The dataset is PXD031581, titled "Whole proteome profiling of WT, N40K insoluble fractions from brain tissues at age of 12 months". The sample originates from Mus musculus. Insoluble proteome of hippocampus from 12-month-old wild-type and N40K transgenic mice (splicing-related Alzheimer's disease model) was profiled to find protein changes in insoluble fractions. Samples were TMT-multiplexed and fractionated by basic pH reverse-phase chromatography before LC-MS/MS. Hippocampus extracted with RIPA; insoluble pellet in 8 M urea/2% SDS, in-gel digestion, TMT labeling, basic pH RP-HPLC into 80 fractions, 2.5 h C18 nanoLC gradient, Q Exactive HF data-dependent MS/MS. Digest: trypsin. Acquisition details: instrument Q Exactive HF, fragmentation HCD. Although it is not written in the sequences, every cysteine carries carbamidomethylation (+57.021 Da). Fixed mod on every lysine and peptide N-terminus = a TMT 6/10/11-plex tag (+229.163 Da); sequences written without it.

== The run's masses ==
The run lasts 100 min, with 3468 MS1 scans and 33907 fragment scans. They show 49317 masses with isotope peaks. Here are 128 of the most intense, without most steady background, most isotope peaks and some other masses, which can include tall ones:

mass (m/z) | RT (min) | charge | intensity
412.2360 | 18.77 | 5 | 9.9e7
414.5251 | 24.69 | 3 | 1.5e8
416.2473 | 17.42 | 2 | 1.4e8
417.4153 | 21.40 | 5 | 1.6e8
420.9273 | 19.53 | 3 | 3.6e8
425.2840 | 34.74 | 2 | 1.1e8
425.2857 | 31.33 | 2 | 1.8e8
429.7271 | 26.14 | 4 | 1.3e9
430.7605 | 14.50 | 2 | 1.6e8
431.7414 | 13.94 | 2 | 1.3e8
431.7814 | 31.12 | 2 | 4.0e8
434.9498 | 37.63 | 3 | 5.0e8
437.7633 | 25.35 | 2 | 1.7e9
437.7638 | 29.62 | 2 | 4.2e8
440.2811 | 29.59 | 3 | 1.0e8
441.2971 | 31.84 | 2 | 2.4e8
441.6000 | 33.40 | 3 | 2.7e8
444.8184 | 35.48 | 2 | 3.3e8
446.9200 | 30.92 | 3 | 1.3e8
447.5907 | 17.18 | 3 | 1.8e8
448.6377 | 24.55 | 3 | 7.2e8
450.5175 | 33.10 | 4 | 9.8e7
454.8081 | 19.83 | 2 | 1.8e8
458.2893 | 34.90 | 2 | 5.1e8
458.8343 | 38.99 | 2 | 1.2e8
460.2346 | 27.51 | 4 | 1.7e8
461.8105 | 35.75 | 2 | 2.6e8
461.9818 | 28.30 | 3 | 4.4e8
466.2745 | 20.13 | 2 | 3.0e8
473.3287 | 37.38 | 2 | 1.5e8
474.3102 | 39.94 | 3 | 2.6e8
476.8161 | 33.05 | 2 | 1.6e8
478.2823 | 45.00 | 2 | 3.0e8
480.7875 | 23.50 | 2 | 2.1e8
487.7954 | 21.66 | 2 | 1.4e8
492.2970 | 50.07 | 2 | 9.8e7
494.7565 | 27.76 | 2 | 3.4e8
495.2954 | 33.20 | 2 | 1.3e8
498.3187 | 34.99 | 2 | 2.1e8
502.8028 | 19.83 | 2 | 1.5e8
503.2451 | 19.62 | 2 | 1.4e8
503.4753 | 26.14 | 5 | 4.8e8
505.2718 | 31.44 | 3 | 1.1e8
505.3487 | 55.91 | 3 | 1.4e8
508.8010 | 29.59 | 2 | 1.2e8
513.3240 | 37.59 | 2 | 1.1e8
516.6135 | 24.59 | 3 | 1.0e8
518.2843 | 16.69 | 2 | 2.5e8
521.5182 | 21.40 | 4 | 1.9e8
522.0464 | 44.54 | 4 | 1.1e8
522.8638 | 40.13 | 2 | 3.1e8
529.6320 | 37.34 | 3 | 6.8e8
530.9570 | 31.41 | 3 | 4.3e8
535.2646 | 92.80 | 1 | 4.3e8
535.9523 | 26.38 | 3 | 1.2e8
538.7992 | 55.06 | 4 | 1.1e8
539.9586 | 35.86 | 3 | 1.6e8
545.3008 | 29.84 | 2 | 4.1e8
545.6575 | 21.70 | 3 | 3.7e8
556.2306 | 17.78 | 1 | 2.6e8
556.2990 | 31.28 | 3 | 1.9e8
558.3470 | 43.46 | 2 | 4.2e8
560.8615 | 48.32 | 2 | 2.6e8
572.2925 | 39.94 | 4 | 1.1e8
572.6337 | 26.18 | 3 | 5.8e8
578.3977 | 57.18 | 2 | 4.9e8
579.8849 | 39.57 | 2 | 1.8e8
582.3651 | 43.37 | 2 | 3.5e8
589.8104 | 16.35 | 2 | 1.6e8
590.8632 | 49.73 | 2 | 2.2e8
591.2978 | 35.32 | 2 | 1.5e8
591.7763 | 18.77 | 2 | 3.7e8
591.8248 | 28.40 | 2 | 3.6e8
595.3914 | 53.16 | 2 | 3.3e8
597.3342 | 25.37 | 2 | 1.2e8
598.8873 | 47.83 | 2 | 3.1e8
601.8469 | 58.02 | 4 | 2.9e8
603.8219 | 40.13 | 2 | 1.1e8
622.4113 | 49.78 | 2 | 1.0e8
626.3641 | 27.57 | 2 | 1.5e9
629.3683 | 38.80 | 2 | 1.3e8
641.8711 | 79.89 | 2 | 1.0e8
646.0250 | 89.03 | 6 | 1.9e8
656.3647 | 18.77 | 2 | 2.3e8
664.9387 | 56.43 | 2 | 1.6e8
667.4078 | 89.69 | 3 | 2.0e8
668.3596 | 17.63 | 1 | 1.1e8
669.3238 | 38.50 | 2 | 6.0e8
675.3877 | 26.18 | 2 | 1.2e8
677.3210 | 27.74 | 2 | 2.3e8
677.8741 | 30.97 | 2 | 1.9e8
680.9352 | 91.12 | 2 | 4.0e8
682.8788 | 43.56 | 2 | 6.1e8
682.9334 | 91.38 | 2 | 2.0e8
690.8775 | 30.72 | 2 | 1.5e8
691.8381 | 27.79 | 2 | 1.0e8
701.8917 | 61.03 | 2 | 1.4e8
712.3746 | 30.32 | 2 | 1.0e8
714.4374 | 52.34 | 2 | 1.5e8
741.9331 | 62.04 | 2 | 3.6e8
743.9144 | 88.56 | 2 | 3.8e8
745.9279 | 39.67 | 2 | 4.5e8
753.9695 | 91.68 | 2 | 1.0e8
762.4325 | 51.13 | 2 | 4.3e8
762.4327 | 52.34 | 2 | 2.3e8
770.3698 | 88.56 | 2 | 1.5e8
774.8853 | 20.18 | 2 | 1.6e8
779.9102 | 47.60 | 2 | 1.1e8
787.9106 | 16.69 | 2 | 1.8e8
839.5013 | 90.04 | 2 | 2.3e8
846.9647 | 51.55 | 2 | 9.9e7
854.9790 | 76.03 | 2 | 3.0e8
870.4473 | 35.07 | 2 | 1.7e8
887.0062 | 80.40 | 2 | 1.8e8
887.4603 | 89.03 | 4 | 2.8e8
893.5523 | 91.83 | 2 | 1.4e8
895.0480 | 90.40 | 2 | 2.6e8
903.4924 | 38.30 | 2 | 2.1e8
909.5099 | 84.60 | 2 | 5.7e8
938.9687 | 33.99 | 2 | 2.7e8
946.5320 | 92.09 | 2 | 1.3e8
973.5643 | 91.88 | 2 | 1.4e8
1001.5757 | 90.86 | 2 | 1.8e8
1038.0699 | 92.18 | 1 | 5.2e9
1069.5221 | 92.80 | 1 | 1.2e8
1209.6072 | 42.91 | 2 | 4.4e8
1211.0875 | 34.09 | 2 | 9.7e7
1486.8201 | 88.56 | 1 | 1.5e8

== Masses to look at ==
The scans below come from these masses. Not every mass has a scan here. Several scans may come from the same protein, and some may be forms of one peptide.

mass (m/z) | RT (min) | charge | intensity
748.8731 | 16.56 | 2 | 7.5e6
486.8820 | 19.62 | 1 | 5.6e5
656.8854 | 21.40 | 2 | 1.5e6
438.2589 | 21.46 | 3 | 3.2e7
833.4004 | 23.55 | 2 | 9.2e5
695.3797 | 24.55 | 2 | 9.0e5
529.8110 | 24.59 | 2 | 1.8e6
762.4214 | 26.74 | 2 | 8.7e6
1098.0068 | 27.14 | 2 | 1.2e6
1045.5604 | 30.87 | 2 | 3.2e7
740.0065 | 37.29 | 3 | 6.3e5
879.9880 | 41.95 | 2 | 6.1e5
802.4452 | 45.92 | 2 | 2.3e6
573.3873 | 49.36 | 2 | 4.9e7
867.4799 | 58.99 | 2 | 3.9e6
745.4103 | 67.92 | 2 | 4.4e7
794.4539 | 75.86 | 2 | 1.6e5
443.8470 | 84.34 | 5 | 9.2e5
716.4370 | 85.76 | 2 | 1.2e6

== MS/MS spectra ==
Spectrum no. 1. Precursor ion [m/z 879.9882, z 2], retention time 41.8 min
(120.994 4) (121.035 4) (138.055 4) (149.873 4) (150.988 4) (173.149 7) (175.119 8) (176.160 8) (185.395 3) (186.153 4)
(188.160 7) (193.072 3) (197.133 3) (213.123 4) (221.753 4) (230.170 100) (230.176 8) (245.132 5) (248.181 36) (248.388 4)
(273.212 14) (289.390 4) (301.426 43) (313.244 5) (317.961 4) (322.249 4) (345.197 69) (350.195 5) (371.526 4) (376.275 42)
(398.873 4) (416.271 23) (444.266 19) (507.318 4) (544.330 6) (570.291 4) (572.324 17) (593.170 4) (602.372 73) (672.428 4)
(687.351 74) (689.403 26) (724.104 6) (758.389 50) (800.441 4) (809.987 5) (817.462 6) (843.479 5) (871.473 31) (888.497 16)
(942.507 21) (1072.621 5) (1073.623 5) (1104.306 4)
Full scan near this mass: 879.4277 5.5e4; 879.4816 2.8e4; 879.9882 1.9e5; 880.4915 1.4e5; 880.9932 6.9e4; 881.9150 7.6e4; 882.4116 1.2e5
Assigned peaks: y(1) = 376.275 | y(3) = 602.372 | y(4) = 689.403 | y(5) = 817.462 | y(6) = 888.497 | y(8) = 1072.621 | b(1) = 345.197 | b(2) = 444.266 | b(3) = 572.324 | b(4) = 687.351 | b(5) = 758.389 | b(6) = 871.473 | b(7) = 942.507 | y(5)-NH3 = 800.441 | a(2) = 416.271 | a(3) = 544.330 | a(6) = 843.479 | cleaved tag = 230.170 | y(8) isotope = 1073.623
Best candidate: DVQDAIAQSPEK
Confidence in the match: 0.99
Other candidates: none close
Source protein: SAFB-like transcription modulator (Sltm, Q8CH25)

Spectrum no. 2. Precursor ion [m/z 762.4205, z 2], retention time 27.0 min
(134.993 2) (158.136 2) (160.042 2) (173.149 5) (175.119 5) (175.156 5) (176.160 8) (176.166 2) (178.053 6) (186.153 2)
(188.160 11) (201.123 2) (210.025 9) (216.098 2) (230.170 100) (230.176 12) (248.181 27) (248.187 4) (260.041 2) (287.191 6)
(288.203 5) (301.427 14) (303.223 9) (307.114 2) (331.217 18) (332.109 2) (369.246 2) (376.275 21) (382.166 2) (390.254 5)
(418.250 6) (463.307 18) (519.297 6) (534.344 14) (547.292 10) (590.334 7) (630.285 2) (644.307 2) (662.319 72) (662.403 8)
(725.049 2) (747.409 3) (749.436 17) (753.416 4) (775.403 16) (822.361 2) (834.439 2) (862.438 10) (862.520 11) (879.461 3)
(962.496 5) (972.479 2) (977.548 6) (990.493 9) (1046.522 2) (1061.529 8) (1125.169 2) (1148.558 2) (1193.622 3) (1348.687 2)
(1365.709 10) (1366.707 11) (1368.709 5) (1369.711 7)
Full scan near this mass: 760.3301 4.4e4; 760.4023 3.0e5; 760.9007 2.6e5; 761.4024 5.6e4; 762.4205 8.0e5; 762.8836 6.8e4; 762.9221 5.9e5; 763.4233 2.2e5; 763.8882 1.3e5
Assigned peaks: y(1) = 376.275 | y(2) = 463.307 | y(3) = 534.344 | y(4) = 662.403 | y(5) = 749.436 | y(6) = 862.520 | y(7) = 977.548 | y(9) = 1193.622 | b(1) = 331.217 | b(2) = 418.250 | b(3) = 547.292 | b(4) = 662.319 | b(5) = 775.403 | b(6) = 862.438 | b(7) = 990.493 | b(8) = 1061.529 | b(9) = 1148.558 | b(4)-H2O = 644.307 | b(7)-H2O = 972.479 | a(1) = 303.223 | a(2) = 390.254 | a(3) = 519.297 | a(5) = 747.409 | a(6) = 834.439 | a(7) = 962.496 | precursor-H2O++ = 753.416 | int. IS = 201.123 | int. SQ = 216.098 | int. SED = 332.109 | cleaved tag = 230.170
Best candidate: TSEDISQASK
Confidence in the match: 0.99
Other candidates: none close
Source protein: Actin-binding LIM protein 3 (Ablim3, Q69ZX8)

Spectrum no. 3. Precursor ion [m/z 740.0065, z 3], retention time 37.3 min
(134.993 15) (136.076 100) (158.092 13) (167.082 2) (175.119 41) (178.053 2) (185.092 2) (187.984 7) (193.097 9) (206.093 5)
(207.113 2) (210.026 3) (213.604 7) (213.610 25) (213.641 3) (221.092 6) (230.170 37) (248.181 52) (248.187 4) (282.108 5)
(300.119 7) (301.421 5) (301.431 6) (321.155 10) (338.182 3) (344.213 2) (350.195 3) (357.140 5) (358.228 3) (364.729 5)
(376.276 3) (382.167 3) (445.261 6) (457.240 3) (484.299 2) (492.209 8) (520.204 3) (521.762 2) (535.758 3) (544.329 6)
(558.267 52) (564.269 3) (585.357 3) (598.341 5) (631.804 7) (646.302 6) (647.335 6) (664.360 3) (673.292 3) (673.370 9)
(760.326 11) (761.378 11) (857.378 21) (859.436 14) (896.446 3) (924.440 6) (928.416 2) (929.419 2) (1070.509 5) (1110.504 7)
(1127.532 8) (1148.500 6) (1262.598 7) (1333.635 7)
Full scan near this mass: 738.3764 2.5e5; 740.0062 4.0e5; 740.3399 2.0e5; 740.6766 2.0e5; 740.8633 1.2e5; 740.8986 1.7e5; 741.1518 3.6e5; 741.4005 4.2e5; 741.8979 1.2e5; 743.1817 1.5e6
Assigned peaks: y(1) = 175.119 | y(2) = 338.182 | y(4) = 558.267 | y(5) = 673.292 | y(6) = 760.326 | y(7) = 857.378 | y(8) = 928.416 | y(10) = 1148.500 | b(3) = 664.360 | b(6) = 1070.509 | b(6)++ = 535.758 | b(7) = 1127.532 | b(7)++ = 564.269 | y(1)-NH3 = 158.092 | y(2)-NH3 = 321.155 | b(3)-NH3 = 647.335 | b(4)-NH3 = 761.378 | b(5)-NH3 = 924.440 | b(7)-NH3 = 1110.504 | int. PS-H2O = 167.082 | int. PS = 185.092 | int. GY-CO = 193.097 | int. GY = 221.092 | int. PSD-H2O = 282.108 | int. PSD = 300.119 | int. PSDG = 357.140 | int. PSDGY = 520.204 | Y immonium = 136.076 | cleaved tag = 230.170 | y(8) isotope = 929.419
Best candidate: YRDNYEGYAPSDGYYR
Confidence in the match: 0.99
Other candidates: none close
Source protein: Synaptic vesicle glycoprotein 2B (Sv2b, Q8BG39)

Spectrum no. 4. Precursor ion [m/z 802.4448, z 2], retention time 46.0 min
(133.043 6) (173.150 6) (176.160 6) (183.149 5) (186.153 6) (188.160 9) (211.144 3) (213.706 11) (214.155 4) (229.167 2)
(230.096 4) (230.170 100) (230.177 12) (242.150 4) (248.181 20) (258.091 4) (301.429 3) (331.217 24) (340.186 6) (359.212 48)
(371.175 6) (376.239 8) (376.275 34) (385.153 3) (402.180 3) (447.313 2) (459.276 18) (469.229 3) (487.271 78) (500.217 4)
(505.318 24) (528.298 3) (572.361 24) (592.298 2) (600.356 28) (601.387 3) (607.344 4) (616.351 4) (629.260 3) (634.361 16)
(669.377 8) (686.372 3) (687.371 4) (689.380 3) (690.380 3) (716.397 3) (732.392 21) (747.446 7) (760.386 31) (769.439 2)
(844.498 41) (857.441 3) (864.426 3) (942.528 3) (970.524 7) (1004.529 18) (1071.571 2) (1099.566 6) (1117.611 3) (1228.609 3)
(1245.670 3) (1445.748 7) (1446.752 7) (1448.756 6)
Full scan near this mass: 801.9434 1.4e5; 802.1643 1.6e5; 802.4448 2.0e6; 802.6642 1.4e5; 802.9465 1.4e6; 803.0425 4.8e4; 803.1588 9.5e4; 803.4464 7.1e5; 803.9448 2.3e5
Assigned peaks: y(1) = 376.275 | y(2) = 505.318 | y(3) = 634.361 | y(4) = 747.446 | y(5) = 844.498 | y(6) = 1004.529 | y(7) = 1117.611 | y(8) = 1245.670 | b(1) = 359.212 | b(2) = 487.271 | b(3) = 600.356 | b(4) = 760.386 | b(5) = 857.441 | b(6) = 970.524 | b(7) = 1099.566 | b(8) = 1228.609 | y(3)-H2O = 616.351 | a(1) = 331.217 | a(2) = 459.276 | a(3) = 572.361 | a(4) = 732.392 | a(6) = 942.528 | a(7) = 1071.571 | int. PL-CO = 183.149 | int. PL = 211.144 | int. QI-CO = 214.155 | int. CP-CO = 230.096 | int. QI = 242.150 | int. CP = 258.091 | int. PLE = 340.186 | int. ICP = 371.175 | int. QIC = 402.180 | int. PLEE = 469.229 | int. CPLE = 500.217 | C(cam) immonium = 133.043 | cleaved tag = 230.170
Best candidate: EQICPLEEK
Confidence in the match: 0.99
Other candidates: none close
Source protein: Isoform 2 of Dedicator of cytokinesis protein 9 (Dock9, Q8BIK4-2) (or a close relative)

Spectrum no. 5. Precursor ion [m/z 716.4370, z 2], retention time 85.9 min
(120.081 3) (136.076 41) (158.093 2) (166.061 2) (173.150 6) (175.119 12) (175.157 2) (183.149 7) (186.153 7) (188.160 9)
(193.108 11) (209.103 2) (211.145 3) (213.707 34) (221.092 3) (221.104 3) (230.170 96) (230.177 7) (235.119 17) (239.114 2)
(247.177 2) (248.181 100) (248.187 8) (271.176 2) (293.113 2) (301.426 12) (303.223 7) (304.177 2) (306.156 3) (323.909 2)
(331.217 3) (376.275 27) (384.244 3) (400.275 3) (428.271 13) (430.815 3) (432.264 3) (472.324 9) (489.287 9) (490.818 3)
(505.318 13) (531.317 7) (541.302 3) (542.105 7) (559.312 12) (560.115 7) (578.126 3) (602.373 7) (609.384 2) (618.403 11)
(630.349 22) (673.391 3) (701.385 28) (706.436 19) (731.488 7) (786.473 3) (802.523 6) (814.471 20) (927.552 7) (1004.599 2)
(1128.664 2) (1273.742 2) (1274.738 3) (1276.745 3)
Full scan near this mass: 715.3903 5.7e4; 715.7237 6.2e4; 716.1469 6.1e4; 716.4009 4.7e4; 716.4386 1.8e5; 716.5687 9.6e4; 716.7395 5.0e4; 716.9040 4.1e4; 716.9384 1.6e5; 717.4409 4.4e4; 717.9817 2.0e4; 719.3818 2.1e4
Assigned peaks: y(1) = 376.275 | y(2) = 505.318 | y(3) = 618.403 | y(4) = 731.488 | y(5) = 802.523 | y(7) = 1004.599 | b(2) = 428.271 | b(3) = 559.312 | b(4) = 630.349 | b(5) = 701.385 | b(6) = 814.471 | b(7) = 927.552 | b(3)-H2O = 541.302 | a(2) = 400.275 | a(3) = 531.317 | a(5) = 673.391 | a(6) = 786.473 | cleaved tag = 230.170
Best candidate: PTMAALLEK
Confidence in the match: 0.99
Other candidates: none close
Source protein: Leucine-rich repeat-containing protein 7 (Lrrc7, Q80TE7)

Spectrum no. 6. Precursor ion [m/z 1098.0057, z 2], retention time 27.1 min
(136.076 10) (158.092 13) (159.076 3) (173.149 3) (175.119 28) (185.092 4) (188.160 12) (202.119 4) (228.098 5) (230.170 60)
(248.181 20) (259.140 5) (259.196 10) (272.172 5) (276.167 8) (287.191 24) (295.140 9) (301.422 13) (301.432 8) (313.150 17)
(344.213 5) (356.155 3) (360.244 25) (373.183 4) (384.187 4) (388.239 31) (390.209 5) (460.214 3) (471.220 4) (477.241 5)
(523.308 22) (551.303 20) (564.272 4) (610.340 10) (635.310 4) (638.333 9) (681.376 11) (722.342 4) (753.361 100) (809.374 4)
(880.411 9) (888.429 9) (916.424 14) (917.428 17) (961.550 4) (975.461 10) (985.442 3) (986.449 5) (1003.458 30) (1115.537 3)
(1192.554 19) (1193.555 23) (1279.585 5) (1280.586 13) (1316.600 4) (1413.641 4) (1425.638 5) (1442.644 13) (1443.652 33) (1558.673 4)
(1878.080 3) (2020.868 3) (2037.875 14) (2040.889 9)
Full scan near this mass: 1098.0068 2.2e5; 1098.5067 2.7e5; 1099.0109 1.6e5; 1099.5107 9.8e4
Assigned peaks: y(1) = 175.119 | y(2) = 276.167 | y(3) = 390.209 | y(4) = 477.241 | y(5) = 564.272 | y(6) = 635.310 | y(7) = 722.342 | y(8) = 809.374 | y(9) = 880.411 | y(12) = 1192.554 | y(13) = 1279.585 | y(14) = 1442.644 | b(1) = 287.191 | b(2) = 388.239 | b(3) = 551.303 | b(4) = 638.333 | b(5) = 753.361 | b(6) = 916.424 | b(7) = 1003.458 | y(1)-NH3 = 158.092 | y(2)-NH3 = 259.140 | y(3)-NH3 = 373.183 | y(4)-NH3 = 460.214 | b(7)-H2O = 985.442 | a(1) = 259.196 | a(2) = 360.244 | a(3) = 523.308 | a(4) = 610.340 | a(6) = 888.429 | a(7) = 975.461 | int. AS = 159.076 | int. SP = 185.092 | int. PSQ-H2O = 295.140 | int. PSQ = 313.150 | int. PSQA = 384.187 | int. PSQAS = 471.220 | Y immonium = 136.076 | cleaved tag = 230.170 | y(12) isotope = 1193.555
Best candidate: GTYSDYSPSQASSASSNTR
Confidence in the match: 0.99
Other candidates: none close
Source protein: Leucine-rich repeat-containing protein 7 (Lrrc7, Q80TE7)

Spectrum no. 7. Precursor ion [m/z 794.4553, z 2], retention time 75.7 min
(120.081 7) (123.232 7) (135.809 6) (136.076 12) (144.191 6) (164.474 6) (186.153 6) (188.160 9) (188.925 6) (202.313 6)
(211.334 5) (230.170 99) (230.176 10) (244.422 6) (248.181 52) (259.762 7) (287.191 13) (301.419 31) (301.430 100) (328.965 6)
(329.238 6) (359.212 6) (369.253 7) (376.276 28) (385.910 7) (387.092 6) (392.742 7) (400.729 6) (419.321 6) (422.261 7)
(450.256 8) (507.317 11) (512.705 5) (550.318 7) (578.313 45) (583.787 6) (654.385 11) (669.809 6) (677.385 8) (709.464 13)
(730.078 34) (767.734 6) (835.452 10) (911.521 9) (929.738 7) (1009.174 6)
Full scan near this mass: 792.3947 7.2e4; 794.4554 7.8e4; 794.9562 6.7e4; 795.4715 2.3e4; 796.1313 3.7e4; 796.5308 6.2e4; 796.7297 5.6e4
Assigned peaks: y(1) = 376.276 | y(2) = 507.317 | y(3) = 654.385 | y(6) = 911.521 | b(1) = 287.191 | b(2) = 450.256 | b(3) = 578.313 | b(4) = 677.385 | b(6) = 835.452 | a(2) = 422.261 | a(3) = 550.318 | F immonium = 120.081 | Y immonium = 136.076 | cleaved tag = 230.170
Best candidate: GYQVTGVFMK
Confidence in the match: 0.99
Other candidates: none close
Source protein: Mitochondrial tRNA-specific 2-thiouridylase 1 (Trmu, Q9DAT5)

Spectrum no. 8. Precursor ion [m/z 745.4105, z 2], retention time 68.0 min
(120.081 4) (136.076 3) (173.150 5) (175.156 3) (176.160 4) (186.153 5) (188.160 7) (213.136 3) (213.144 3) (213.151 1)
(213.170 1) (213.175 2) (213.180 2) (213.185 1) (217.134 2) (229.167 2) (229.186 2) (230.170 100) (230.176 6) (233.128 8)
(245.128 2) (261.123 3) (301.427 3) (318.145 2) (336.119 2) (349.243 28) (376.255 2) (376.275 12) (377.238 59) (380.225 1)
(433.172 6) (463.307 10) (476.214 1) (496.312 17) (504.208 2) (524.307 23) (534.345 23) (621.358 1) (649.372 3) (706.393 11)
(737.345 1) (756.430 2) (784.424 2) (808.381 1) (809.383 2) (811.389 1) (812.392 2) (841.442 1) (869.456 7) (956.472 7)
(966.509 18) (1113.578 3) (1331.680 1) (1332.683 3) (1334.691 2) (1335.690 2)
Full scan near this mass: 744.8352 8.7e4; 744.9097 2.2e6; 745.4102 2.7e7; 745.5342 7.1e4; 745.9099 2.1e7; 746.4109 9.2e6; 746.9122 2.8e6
Assigned peaks: y(1) = 376.275 | y(2) = 463.307 | y(3) = 534.345 | y(4) = 649.372 | y(5) = 706.393 | y(6) = 869.456 | y(7) = 966.509 | y(8) = 1113.578 | b(1) = 377.238 | b(2) = 524.307 | b(3) = 621.358 | b(4) = 784.424 | b(5) = 841.442 | b(6) = 956.472 | a(1) = 349.243 | a(2) = 496.312 | a(4) = 756.430 | int. FP-CO = 217.134 | int. PY-CO = 233.128 | int. FP = 245.128 | int. PY = 261.123 | int. PYG = 318.145 | int. YGD = 336.119 | int. PYGD = 433.172 | int. PYGDA = 504.208 | F immonium = 120.081 | Y immonium = 136.076 | cleaved tag = 230.170
Best candidate: FFPYGDASK
Confidence in the match: 0.99
Other candidates: none close
Source protein: Hippocalcin-like protein 1 (Hpcal1, P62748) (or a close relative)

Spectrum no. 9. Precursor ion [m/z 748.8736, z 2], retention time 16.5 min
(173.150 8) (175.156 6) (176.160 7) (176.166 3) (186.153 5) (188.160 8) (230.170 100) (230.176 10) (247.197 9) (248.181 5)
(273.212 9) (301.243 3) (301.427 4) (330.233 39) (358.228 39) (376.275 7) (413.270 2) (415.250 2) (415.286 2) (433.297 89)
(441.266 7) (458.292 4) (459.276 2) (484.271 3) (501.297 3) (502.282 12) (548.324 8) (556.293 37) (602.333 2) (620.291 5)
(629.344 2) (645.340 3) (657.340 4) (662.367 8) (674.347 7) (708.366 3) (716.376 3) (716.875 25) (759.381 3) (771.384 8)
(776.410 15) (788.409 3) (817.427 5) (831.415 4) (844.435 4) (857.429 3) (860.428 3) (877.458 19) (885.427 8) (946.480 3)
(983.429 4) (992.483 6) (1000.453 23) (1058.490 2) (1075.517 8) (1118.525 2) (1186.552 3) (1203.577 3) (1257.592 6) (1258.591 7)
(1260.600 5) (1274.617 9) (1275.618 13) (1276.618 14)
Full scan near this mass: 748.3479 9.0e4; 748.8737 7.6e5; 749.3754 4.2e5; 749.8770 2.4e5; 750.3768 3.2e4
Assigned peaks: y(1) = 376.275 | y(2) = 433.297 | y(3) = 548.324 | y(4) = 662.367 | y(5) = 776.410 | y(6) = 877.458 | y(7) = 992.483 | b(1) = 358.228 | b(3) = 620.291 | y(2)-H2O = 415.286 | y(4)-NH3 = 645.340 | y(5)-NH3 = 759.381 | y(6)-NH3 = 860.428 | y(8)-CH4SO = 1075.517 | b(2)-CH4SO = 441.266 | b(3)-CH4SO = 556.293 | b(4)-CH4SO = 657.340 | b(5)-CH4SO = 771.384 | b(6)-CH4SO = 885.427 | b(7)-CH4SO = 1000.453 | a(1) = 330.233 | precursor-CH4SO++ = 716.875 | cleaved tag = 230.170
Best candidate: QM[+15.9949]DTNNDGK
Confidence in the match: 0.99
Other candidates: none close
Source protein: Hippocalcin-like protein 1 (Hpcal1, P62748) (or a close relative)

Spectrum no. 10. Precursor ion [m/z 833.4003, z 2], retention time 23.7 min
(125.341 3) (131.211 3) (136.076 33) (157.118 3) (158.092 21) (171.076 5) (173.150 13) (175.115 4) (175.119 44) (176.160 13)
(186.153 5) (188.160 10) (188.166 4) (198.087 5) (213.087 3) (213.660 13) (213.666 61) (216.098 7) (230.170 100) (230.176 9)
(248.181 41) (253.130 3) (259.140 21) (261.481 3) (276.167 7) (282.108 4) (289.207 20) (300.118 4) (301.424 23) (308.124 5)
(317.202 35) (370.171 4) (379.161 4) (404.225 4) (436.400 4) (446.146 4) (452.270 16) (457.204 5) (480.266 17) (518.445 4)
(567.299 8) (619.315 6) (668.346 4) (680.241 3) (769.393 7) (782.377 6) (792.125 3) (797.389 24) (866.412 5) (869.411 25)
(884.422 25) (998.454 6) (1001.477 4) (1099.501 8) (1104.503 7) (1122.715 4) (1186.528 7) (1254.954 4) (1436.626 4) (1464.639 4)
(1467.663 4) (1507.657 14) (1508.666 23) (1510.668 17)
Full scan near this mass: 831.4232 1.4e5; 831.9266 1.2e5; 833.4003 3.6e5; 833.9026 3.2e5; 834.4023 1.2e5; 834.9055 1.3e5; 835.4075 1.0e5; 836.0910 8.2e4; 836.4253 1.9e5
Assigned peaks: y(1) = 175.119 | y(2) = 276.167 | y(3) = 404.225 | y(6) = 619.315 | y(7) = 782.377 | y(8) = 869.411 | y(9) = 998.454 | y(10) = 1099.501 | y(11) = 1186.528 | b(1) = 317.202 | b(2) = 480.266 | b(3) = 567.299 | b(4) = 668.346 | b(5) = 797.389 | b(6) = 884.422 | b(8) = 1104.503 | y(1)-NH3 = 158.092 | y(2)-NH3 = 259.140 | b(6)-H2O = 866.412 | a(1) = 289.207 | a(2) = 452.270 | a(5) = 769.393 | int. SQ-H2O = 198.087 | int. SQ = 216.098 | int. SYG = 308.124 | int. SYGA = 379.161 | Y immonium = 136.076 | cleaved tag = 230.170
Best candidate: SYSTESYGASQTR
Confidence in the match: 0.99
Other candidates: none close
Source protein: Leucine-rich repeat-containing protein 7 (Lrrc7, Q80TE7)

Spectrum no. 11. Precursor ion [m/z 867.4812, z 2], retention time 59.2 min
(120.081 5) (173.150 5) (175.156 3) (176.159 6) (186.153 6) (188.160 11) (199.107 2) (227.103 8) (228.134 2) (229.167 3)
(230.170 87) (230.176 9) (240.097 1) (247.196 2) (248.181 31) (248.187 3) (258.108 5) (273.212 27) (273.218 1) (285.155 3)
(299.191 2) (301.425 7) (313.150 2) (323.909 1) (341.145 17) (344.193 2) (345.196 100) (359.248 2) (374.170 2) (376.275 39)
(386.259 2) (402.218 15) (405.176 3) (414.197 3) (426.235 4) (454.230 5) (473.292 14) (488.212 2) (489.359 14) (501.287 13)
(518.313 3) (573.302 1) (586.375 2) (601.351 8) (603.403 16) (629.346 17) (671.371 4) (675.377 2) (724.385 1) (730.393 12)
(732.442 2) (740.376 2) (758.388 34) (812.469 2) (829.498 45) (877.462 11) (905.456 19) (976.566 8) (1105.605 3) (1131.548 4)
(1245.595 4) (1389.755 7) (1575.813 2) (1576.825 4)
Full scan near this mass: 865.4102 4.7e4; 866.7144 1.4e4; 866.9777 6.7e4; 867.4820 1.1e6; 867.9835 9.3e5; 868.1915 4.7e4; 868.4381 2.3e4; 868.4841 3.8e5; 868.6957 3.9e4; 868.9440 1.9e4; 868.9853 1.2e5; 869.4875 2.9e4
Assigned peaks: y(1) = 376.275 | y(2) = 489.359 | y(3) = 603.403 | y(4) = 732.442 | y(5) = 829.498 | y(6) = 976.566 | y(7) = 1105.605 | y(10) = 1389.755 | b(1) = 345.196 | b(2) = 402.218 | b(3) = 501.287 | b(4) = 629.346 | b(5) = 758.388 | b(6) = 905.456 | b(8) = 1131.548 | b(9) = 1245.595 | y(1)-NH3 = 359.248 | y(3)-NH3 = 586.375 | y(5)-NH3 = 812.469 | b(5)-H2O = 740.376 | a(3) = 473.292 | a(4) = 601.351 | a(5) = 730.393 | a(6) = 877.462 | int. PE-CO = 199.107 | int. PE = 227.103 | int. VQ = 228.134 | int. QE-H2O = 240.097 | int. QE = 258.108 | int. GVQ = 285.155 | int. PEN = 341.145 | int. EFP = 374.170 | int. QEF = 405.176 | int. GVQE = 414.197 | int. PENI = 454.230 | int. FPEN = 488.212 | F immonium = 120.081 | cleaved tag = 230.170
Best candidate: N[+0.9840]GVQEFPENIK
Confidence in the match: 0.99
Other candidates: none close
Source protein: Leucine-rich repeat-containing protein 7 (Lrrc7, Q80TE7)

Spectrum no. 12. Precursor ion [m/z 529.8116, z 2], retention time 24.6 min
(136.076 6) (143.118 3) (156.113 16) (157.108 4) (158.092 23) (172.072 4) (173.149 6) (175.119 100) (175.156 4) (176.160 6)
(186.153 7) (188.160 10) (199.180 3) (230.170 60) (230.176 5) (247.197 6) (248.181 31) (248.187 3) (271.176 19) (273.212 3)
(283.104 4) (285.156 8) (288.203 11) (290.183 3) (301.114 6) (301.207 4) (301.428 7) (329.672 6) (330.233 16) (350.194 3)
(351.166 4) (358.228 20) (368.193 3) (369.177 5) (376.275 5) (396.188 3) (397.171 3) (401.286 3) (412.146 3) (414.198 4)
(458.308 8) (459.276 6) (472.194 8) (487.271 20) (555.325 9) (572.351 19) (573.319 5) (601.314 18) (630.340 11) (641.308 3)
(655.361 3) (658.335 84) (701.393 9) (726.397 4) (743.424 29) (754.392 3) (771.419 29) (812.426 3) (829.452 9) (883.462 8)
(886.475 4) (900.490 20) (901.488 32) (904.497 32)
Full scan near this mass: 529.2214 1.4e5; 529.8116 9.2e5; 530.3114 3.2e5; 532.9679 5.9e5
Assigned peaks: y(1) = 175.119 | y(2) = 288.203 | y(3) = 401.286 | y(4) = 458.308 | y(5) = 572.351 | y(6) = 701.393 | b(1) = 358.228 | b(2) = 487.271 | b(3) = 601.314 | b(4) = 658.335 | b(5) = 771.419 | y(1)-H2O = 157.108 | y(1)-NH3 = 158.092 | y(2)-NH3 = 271.176 | y(5)-NH3 = 555.325 | b(4)-NH3 = 641.308 | b(5)-NH3 = 754.392 | a(1) = 330.233 | a(2) = 459.276 | a(3) = 573.319 | a(4) = 630.340 | a(5) = 743.424 | int. NG = 172.072 | int. ENG-H2O = 283.104 | int. NGI = 285.156 | int. ENG = 301.114 | int. ENGI = 414.198 | cleaved tag = 230.170
Best candidate: QENGILR
Confidence in the match: 0.50
Other candidates: QENGLLR [0.50]
Mass alone cannot separate the I and L versions.
Source protein: Kinectin (Ktn1, Q61595) (or a close relative)

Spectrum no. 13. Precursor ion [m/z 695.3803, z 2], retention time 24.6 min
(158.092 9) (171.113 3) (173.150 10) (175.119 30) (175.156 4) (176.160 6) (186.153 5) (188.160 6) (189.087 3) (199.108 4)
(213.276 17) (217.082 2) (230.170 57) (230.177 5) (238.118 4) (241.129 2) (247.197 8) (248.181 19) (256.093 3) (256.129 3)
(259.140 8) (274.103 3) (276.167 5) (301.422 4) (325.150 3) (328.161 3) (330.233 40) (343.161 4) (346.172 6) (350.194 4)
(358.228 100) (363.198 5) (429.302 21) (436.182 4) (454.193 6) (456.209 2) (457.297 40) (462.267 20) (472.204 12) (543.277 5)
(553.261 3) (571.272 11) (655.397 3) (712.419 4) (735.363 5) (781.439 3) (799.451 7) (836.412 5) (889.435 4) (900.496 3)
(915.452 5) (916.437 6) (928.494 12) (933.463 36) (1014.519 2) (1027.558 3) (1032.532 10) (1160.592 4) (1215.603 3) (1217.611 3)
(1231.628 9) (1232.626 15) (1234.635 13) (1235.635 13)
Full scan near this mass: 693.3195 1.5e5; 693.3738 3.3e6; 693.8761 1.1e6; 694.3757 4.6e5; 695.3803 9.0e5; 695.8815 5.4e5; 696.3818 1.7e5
Assigned peaks: y(1) = 175.119 | y(2) = 276.167 | y(3) = 363.198 | y(4) = 462.267 | y(7) = 735.363 | y(8) = 836.412 | y(9) = 933.463 | y(10) = 1032.532 | b(1) = 358.228 | b(2) = 457.297 | b(4) = 655.397 | b(5) = 712.419 | b(6) = 799.451 | b(7) = 928.494 | b(8) = 1027.558 | y(1)-NH3 = 158.092 | y(2)-NH3 = 259.140 | y(3)-NH3 = 346.172 | y(9)-H2O = 915.452 | y(9)-NH3 = 916.437 | y(10)-H2O = 1014.519 | b(6)-H2O = 781.439 | a(1) = 330.233 | a(2) = 429.302 | a(7) = 900.496 | int. PT-CO = 171.113 | int. ST = 189.087 | int. PT = 199.108 | int. SE = 217.082 | int. PTG-H2O = 238.118 | int. GSE-H2O = 256.093 | int. PTG = 256.129 | int. GSE = 274.103 | int. PTGS = 343.161 | int. PTGSE = 472.204 | int. PTGSEV = 571.272 | cleaved tag = 230.170
Best candidate: QVPTGSEVSTR
Confidence in the match: 0.99
Other candidates: none close
Source protein: C2 domain-containing protein 3 (C2cd3, Q52KB6)

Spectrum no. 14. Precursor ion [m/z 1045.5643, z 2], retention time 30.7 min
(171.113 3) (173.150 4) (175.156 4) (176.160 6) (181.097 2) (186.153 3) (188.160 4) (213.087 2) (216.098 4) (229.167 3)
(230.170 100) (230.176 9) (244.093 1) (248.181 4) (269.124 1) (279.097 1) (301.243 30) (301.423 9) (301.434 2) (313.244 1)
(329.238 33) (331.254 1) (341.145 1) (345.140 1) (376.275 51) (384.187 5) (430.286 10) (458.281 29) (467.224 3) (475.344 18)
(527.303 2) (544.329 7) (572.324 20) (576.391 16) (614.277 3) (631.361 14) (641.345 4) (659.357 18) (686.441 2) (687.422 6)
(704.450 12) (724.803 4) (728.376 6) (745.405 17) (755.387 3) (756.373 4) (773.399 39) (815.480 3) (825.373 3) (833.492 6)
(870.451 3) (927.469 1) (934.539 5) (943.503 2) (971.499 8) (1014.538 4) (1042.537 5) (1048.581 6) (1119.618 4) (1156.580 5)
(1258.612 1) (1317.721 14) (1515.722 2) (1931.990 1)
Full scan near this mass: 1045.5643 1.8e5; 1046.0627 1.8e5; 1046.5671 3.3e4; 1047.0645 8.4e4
Assigned peaks: y(1) = 376.275 | y(2) = 475.344 | y(3) = 576.391 | y(4) = 704.450 | y(5) = 833.492 | y(6) = 934.539 | y(7) = 1048.581 | y(8) = 1119.618 | y(10) = 1317.721 | b(1) = 329.238 | b(2) = 458.281 | b(3) = 572.324 | b(4) = 659.357 | b(5) = 773.399 | b(6) = 870.451 | b(7) = 971.499 | b(8) = 1042.537 | b(9) = 1156.580 | y(4)-H2O = 686.441 | y(4)-NH3 = 687.422 | y(5)-H2O = 815.480 | b(4)-H2O = 641.345 | b(5)-H2O = 755.387 | b(5)-NH3 = 756.373 | a(1) = 301.243 | a(2) = 430.286 | a(3) = 544.329 | a(4) = 631.361 | a(5) = 745.405 | a(7) = 943.503 | a(8) = 1014.538 | int. NT = 216.098 | int. EN = 244.093 | int. NTE = 345.140 | int. NPTA = 384.187 | int. PTANTE = 614.277 | cleaved tag = 230.170
Best candidate: VENSNPTANTEQTVK
Confidence in the match: 0.99
Other candidates: none close
Source protein: Leucine-rich repeat-containing protein 7 (Lrrc7, Q80TE7)

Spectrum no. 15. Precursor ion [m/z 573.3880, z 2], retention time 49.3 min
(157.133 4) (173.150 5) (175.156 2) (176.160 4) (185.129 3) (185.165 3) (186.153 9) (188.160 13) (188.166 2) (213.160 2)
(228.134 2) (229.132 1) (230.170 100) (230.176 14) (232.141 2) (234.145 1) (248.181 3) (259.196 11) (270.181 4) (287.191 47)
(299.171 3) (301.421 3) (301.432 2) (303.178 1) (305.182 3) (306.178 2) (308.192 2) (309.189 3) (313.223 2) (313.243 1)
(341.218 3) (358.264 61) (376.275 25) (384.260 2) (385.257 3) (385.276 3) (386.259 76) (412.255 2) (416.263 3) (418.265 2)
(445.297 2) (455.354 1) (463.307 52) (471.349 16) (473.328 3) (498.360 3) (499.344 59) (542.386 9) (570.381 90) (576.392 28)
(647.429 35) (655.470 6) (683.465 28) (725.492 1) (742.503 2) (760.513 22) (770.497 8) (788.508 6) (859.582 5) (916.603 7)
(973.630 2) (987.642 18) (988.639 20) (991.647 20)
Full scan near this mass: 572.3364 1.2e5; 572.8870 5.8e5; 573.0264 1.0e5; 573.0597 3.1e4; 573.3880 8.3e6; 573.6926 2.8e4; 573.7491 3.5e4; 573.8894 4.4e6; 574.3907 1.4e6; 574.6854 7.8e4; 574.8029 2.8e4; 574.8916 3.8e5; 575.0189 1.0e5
Assigned peaks: y(1) = 376.275 | y(2) = 463.307 | y(3) = 576.392 | y(4) = 647.429 | y(5) = 760.513 | y(6) = 859.582 | b(1) = 287.191 | b(2) = 386.259 | b(3) = 499.344 | b(4) = 570.381 | b(5) = 683.465 | b(6) = 770.497 | y(2)-H2O = 445.297 | y(5)-H2O = 742.503 | a(1) = 259.196 | a(2) = 358.264 | a(3) = 471.349 | a(4) = 542.386 | a(5) = 655.470 | int. IA-CO = 157.133 | int. IA = 185.129 | int. VI-CO = 185.165 | int. VI = 213.160 | cleaved tag = 230.170
Best candidate: GVIAISK
Confidence in the match: 0.99
Other candidates: none close
Source protein: Leucine-rich repeat-containing protein 7 (Lrrc7, Q80TE7) (or a close relative)

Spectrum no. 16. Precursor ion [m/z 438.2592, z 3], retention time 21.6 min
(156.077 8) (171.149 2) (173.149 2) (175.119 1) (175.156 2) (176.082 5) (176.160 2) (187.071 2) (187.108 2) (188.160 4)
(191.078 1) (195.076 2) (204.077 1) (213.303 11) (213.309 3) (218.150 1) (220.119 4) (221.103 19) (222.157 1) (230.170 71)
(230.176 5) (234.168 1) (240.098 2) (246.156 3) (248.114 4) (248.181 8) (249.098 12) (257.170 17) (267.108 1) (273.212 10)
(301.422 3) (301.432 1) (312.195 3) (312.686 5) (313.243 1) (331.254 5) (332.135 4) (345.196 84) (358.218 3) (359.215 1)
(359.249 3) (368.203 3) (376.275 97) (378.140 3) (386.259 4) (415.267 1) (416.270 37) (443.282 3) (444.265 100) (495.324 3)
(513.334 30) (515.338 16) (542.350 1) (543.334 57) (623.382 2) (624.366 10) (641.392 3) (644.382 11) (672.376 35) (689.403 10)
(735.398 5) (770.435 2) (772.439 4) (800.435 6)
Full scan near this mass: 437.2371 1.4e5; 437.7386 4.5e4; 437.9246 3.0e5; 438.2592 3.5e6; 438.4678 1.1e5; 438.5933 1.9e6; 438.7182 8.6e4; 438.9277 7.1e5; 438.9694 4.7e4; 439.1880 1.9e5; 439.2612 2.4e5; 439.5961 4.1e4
Assigned peaks: y(1) = 376.275 | y(2) = 513.334 | y(2)++ = 257.170 | y(3) = 641.392 | y(4) = 770.435 | b(1) = 345.196 | b(2) = 444.265 | b(3) = 543.334 | b(4) = 672.376 | b(5) = 800.435 | y(1)-NH3 = 359.249 | y(2)-H2O = 495.324 | y(3)-H2O = 623.382 | y(3)-NH3 = 624.366 | y(3)-NH3++ = 312.686 | a(2) = 416.270 | a(3) = 515.338 | a(4) = 644.382 | a(5) = 772.439 | cleaved tag = 230.170
Best candidate: DVVEQHK
Confidence in the match: 0.99
Other candidates: none close
Source protein: Tripartite motif-containing protein 3 (Trim3, Q9R1R2) (or a close relative)

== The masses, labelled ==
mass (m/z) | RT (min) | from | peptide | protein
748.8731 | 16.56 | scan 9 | QM[+15.9949]DTNNDGK | Hpcal1 (or a close relative)
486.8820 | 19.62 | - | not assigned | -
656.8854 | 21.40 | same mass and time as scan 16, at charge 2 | DVVEQHK | Trim3 (or a close relative)
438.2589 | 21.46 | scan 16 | DVVEQHK | Trim3 (or a close relative)
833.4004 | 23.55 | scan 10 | SYSTESYGASQTR | Lrrc7
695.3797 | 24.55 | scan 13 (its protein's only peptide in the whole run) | QVPTGSEVSTR | C2cd3 (rests on one peptide)
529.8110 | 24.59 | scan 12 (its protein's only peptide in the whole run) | QENGILR (I or L uncertain) | Ktn1 (or a close relative) (rests on one peptide)
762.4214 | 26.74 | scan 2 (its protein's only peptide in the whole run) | TSEDISQASK | Ablim3 (rests on one peptide)
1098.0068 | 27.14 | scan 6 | GTYSDYSPSQASSASSNTR | Lrrc7
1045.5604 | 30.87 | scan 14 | VENSNPTANTEQTVK | Lrrc7
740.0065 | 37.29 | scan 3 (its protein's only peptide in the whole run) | YRDNYEGYAPSDGYYR | Sv2b (rests on one peptide)
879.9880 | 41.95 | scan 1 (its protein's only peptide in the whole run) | DVQDAIAQSPEK | Sltm (rests on one peptide)
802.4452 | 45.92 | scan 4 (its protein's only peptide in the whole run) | EQICPLEEK | Dock9 (or a close relative) (rests on one peptide)
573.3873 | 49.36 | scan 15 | GVIAISK | Lrrc7 (or a close relative)
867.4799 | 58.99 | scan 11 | N[+0.9840]GVQEFPENIK | Lrrc7
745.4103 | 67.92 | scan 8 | FFPYGDASK | Hpcal1 (or a close relative)
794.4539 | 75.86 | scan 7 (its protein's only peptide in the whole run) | GYQVTGVFMK | Trmu (rests on one peptide)
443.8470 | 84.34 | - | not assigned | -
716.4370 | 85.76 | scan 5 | PTMAALLEK | Lrrc7

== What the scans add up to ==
- Scans 5, 6, 10, 11, 14 and 15: 6 peptides of Leucine-rich repeat-containing protein 7 (Lrrc7, Q80TE7). These scans cover residues 102-112, 596-610, 685-703, 921-927, 1204-1216 and 1222-1230 of its 1490 residues. 1 of the peptides could also come from a close relative.
- Scans 8 and 9: 2 peptides of Hippocalcin-like protein 1 (Hpcal1, P62748). These scans cover residues 55-63 and 155-163 of its 193 residues. Each could also come from a close relative.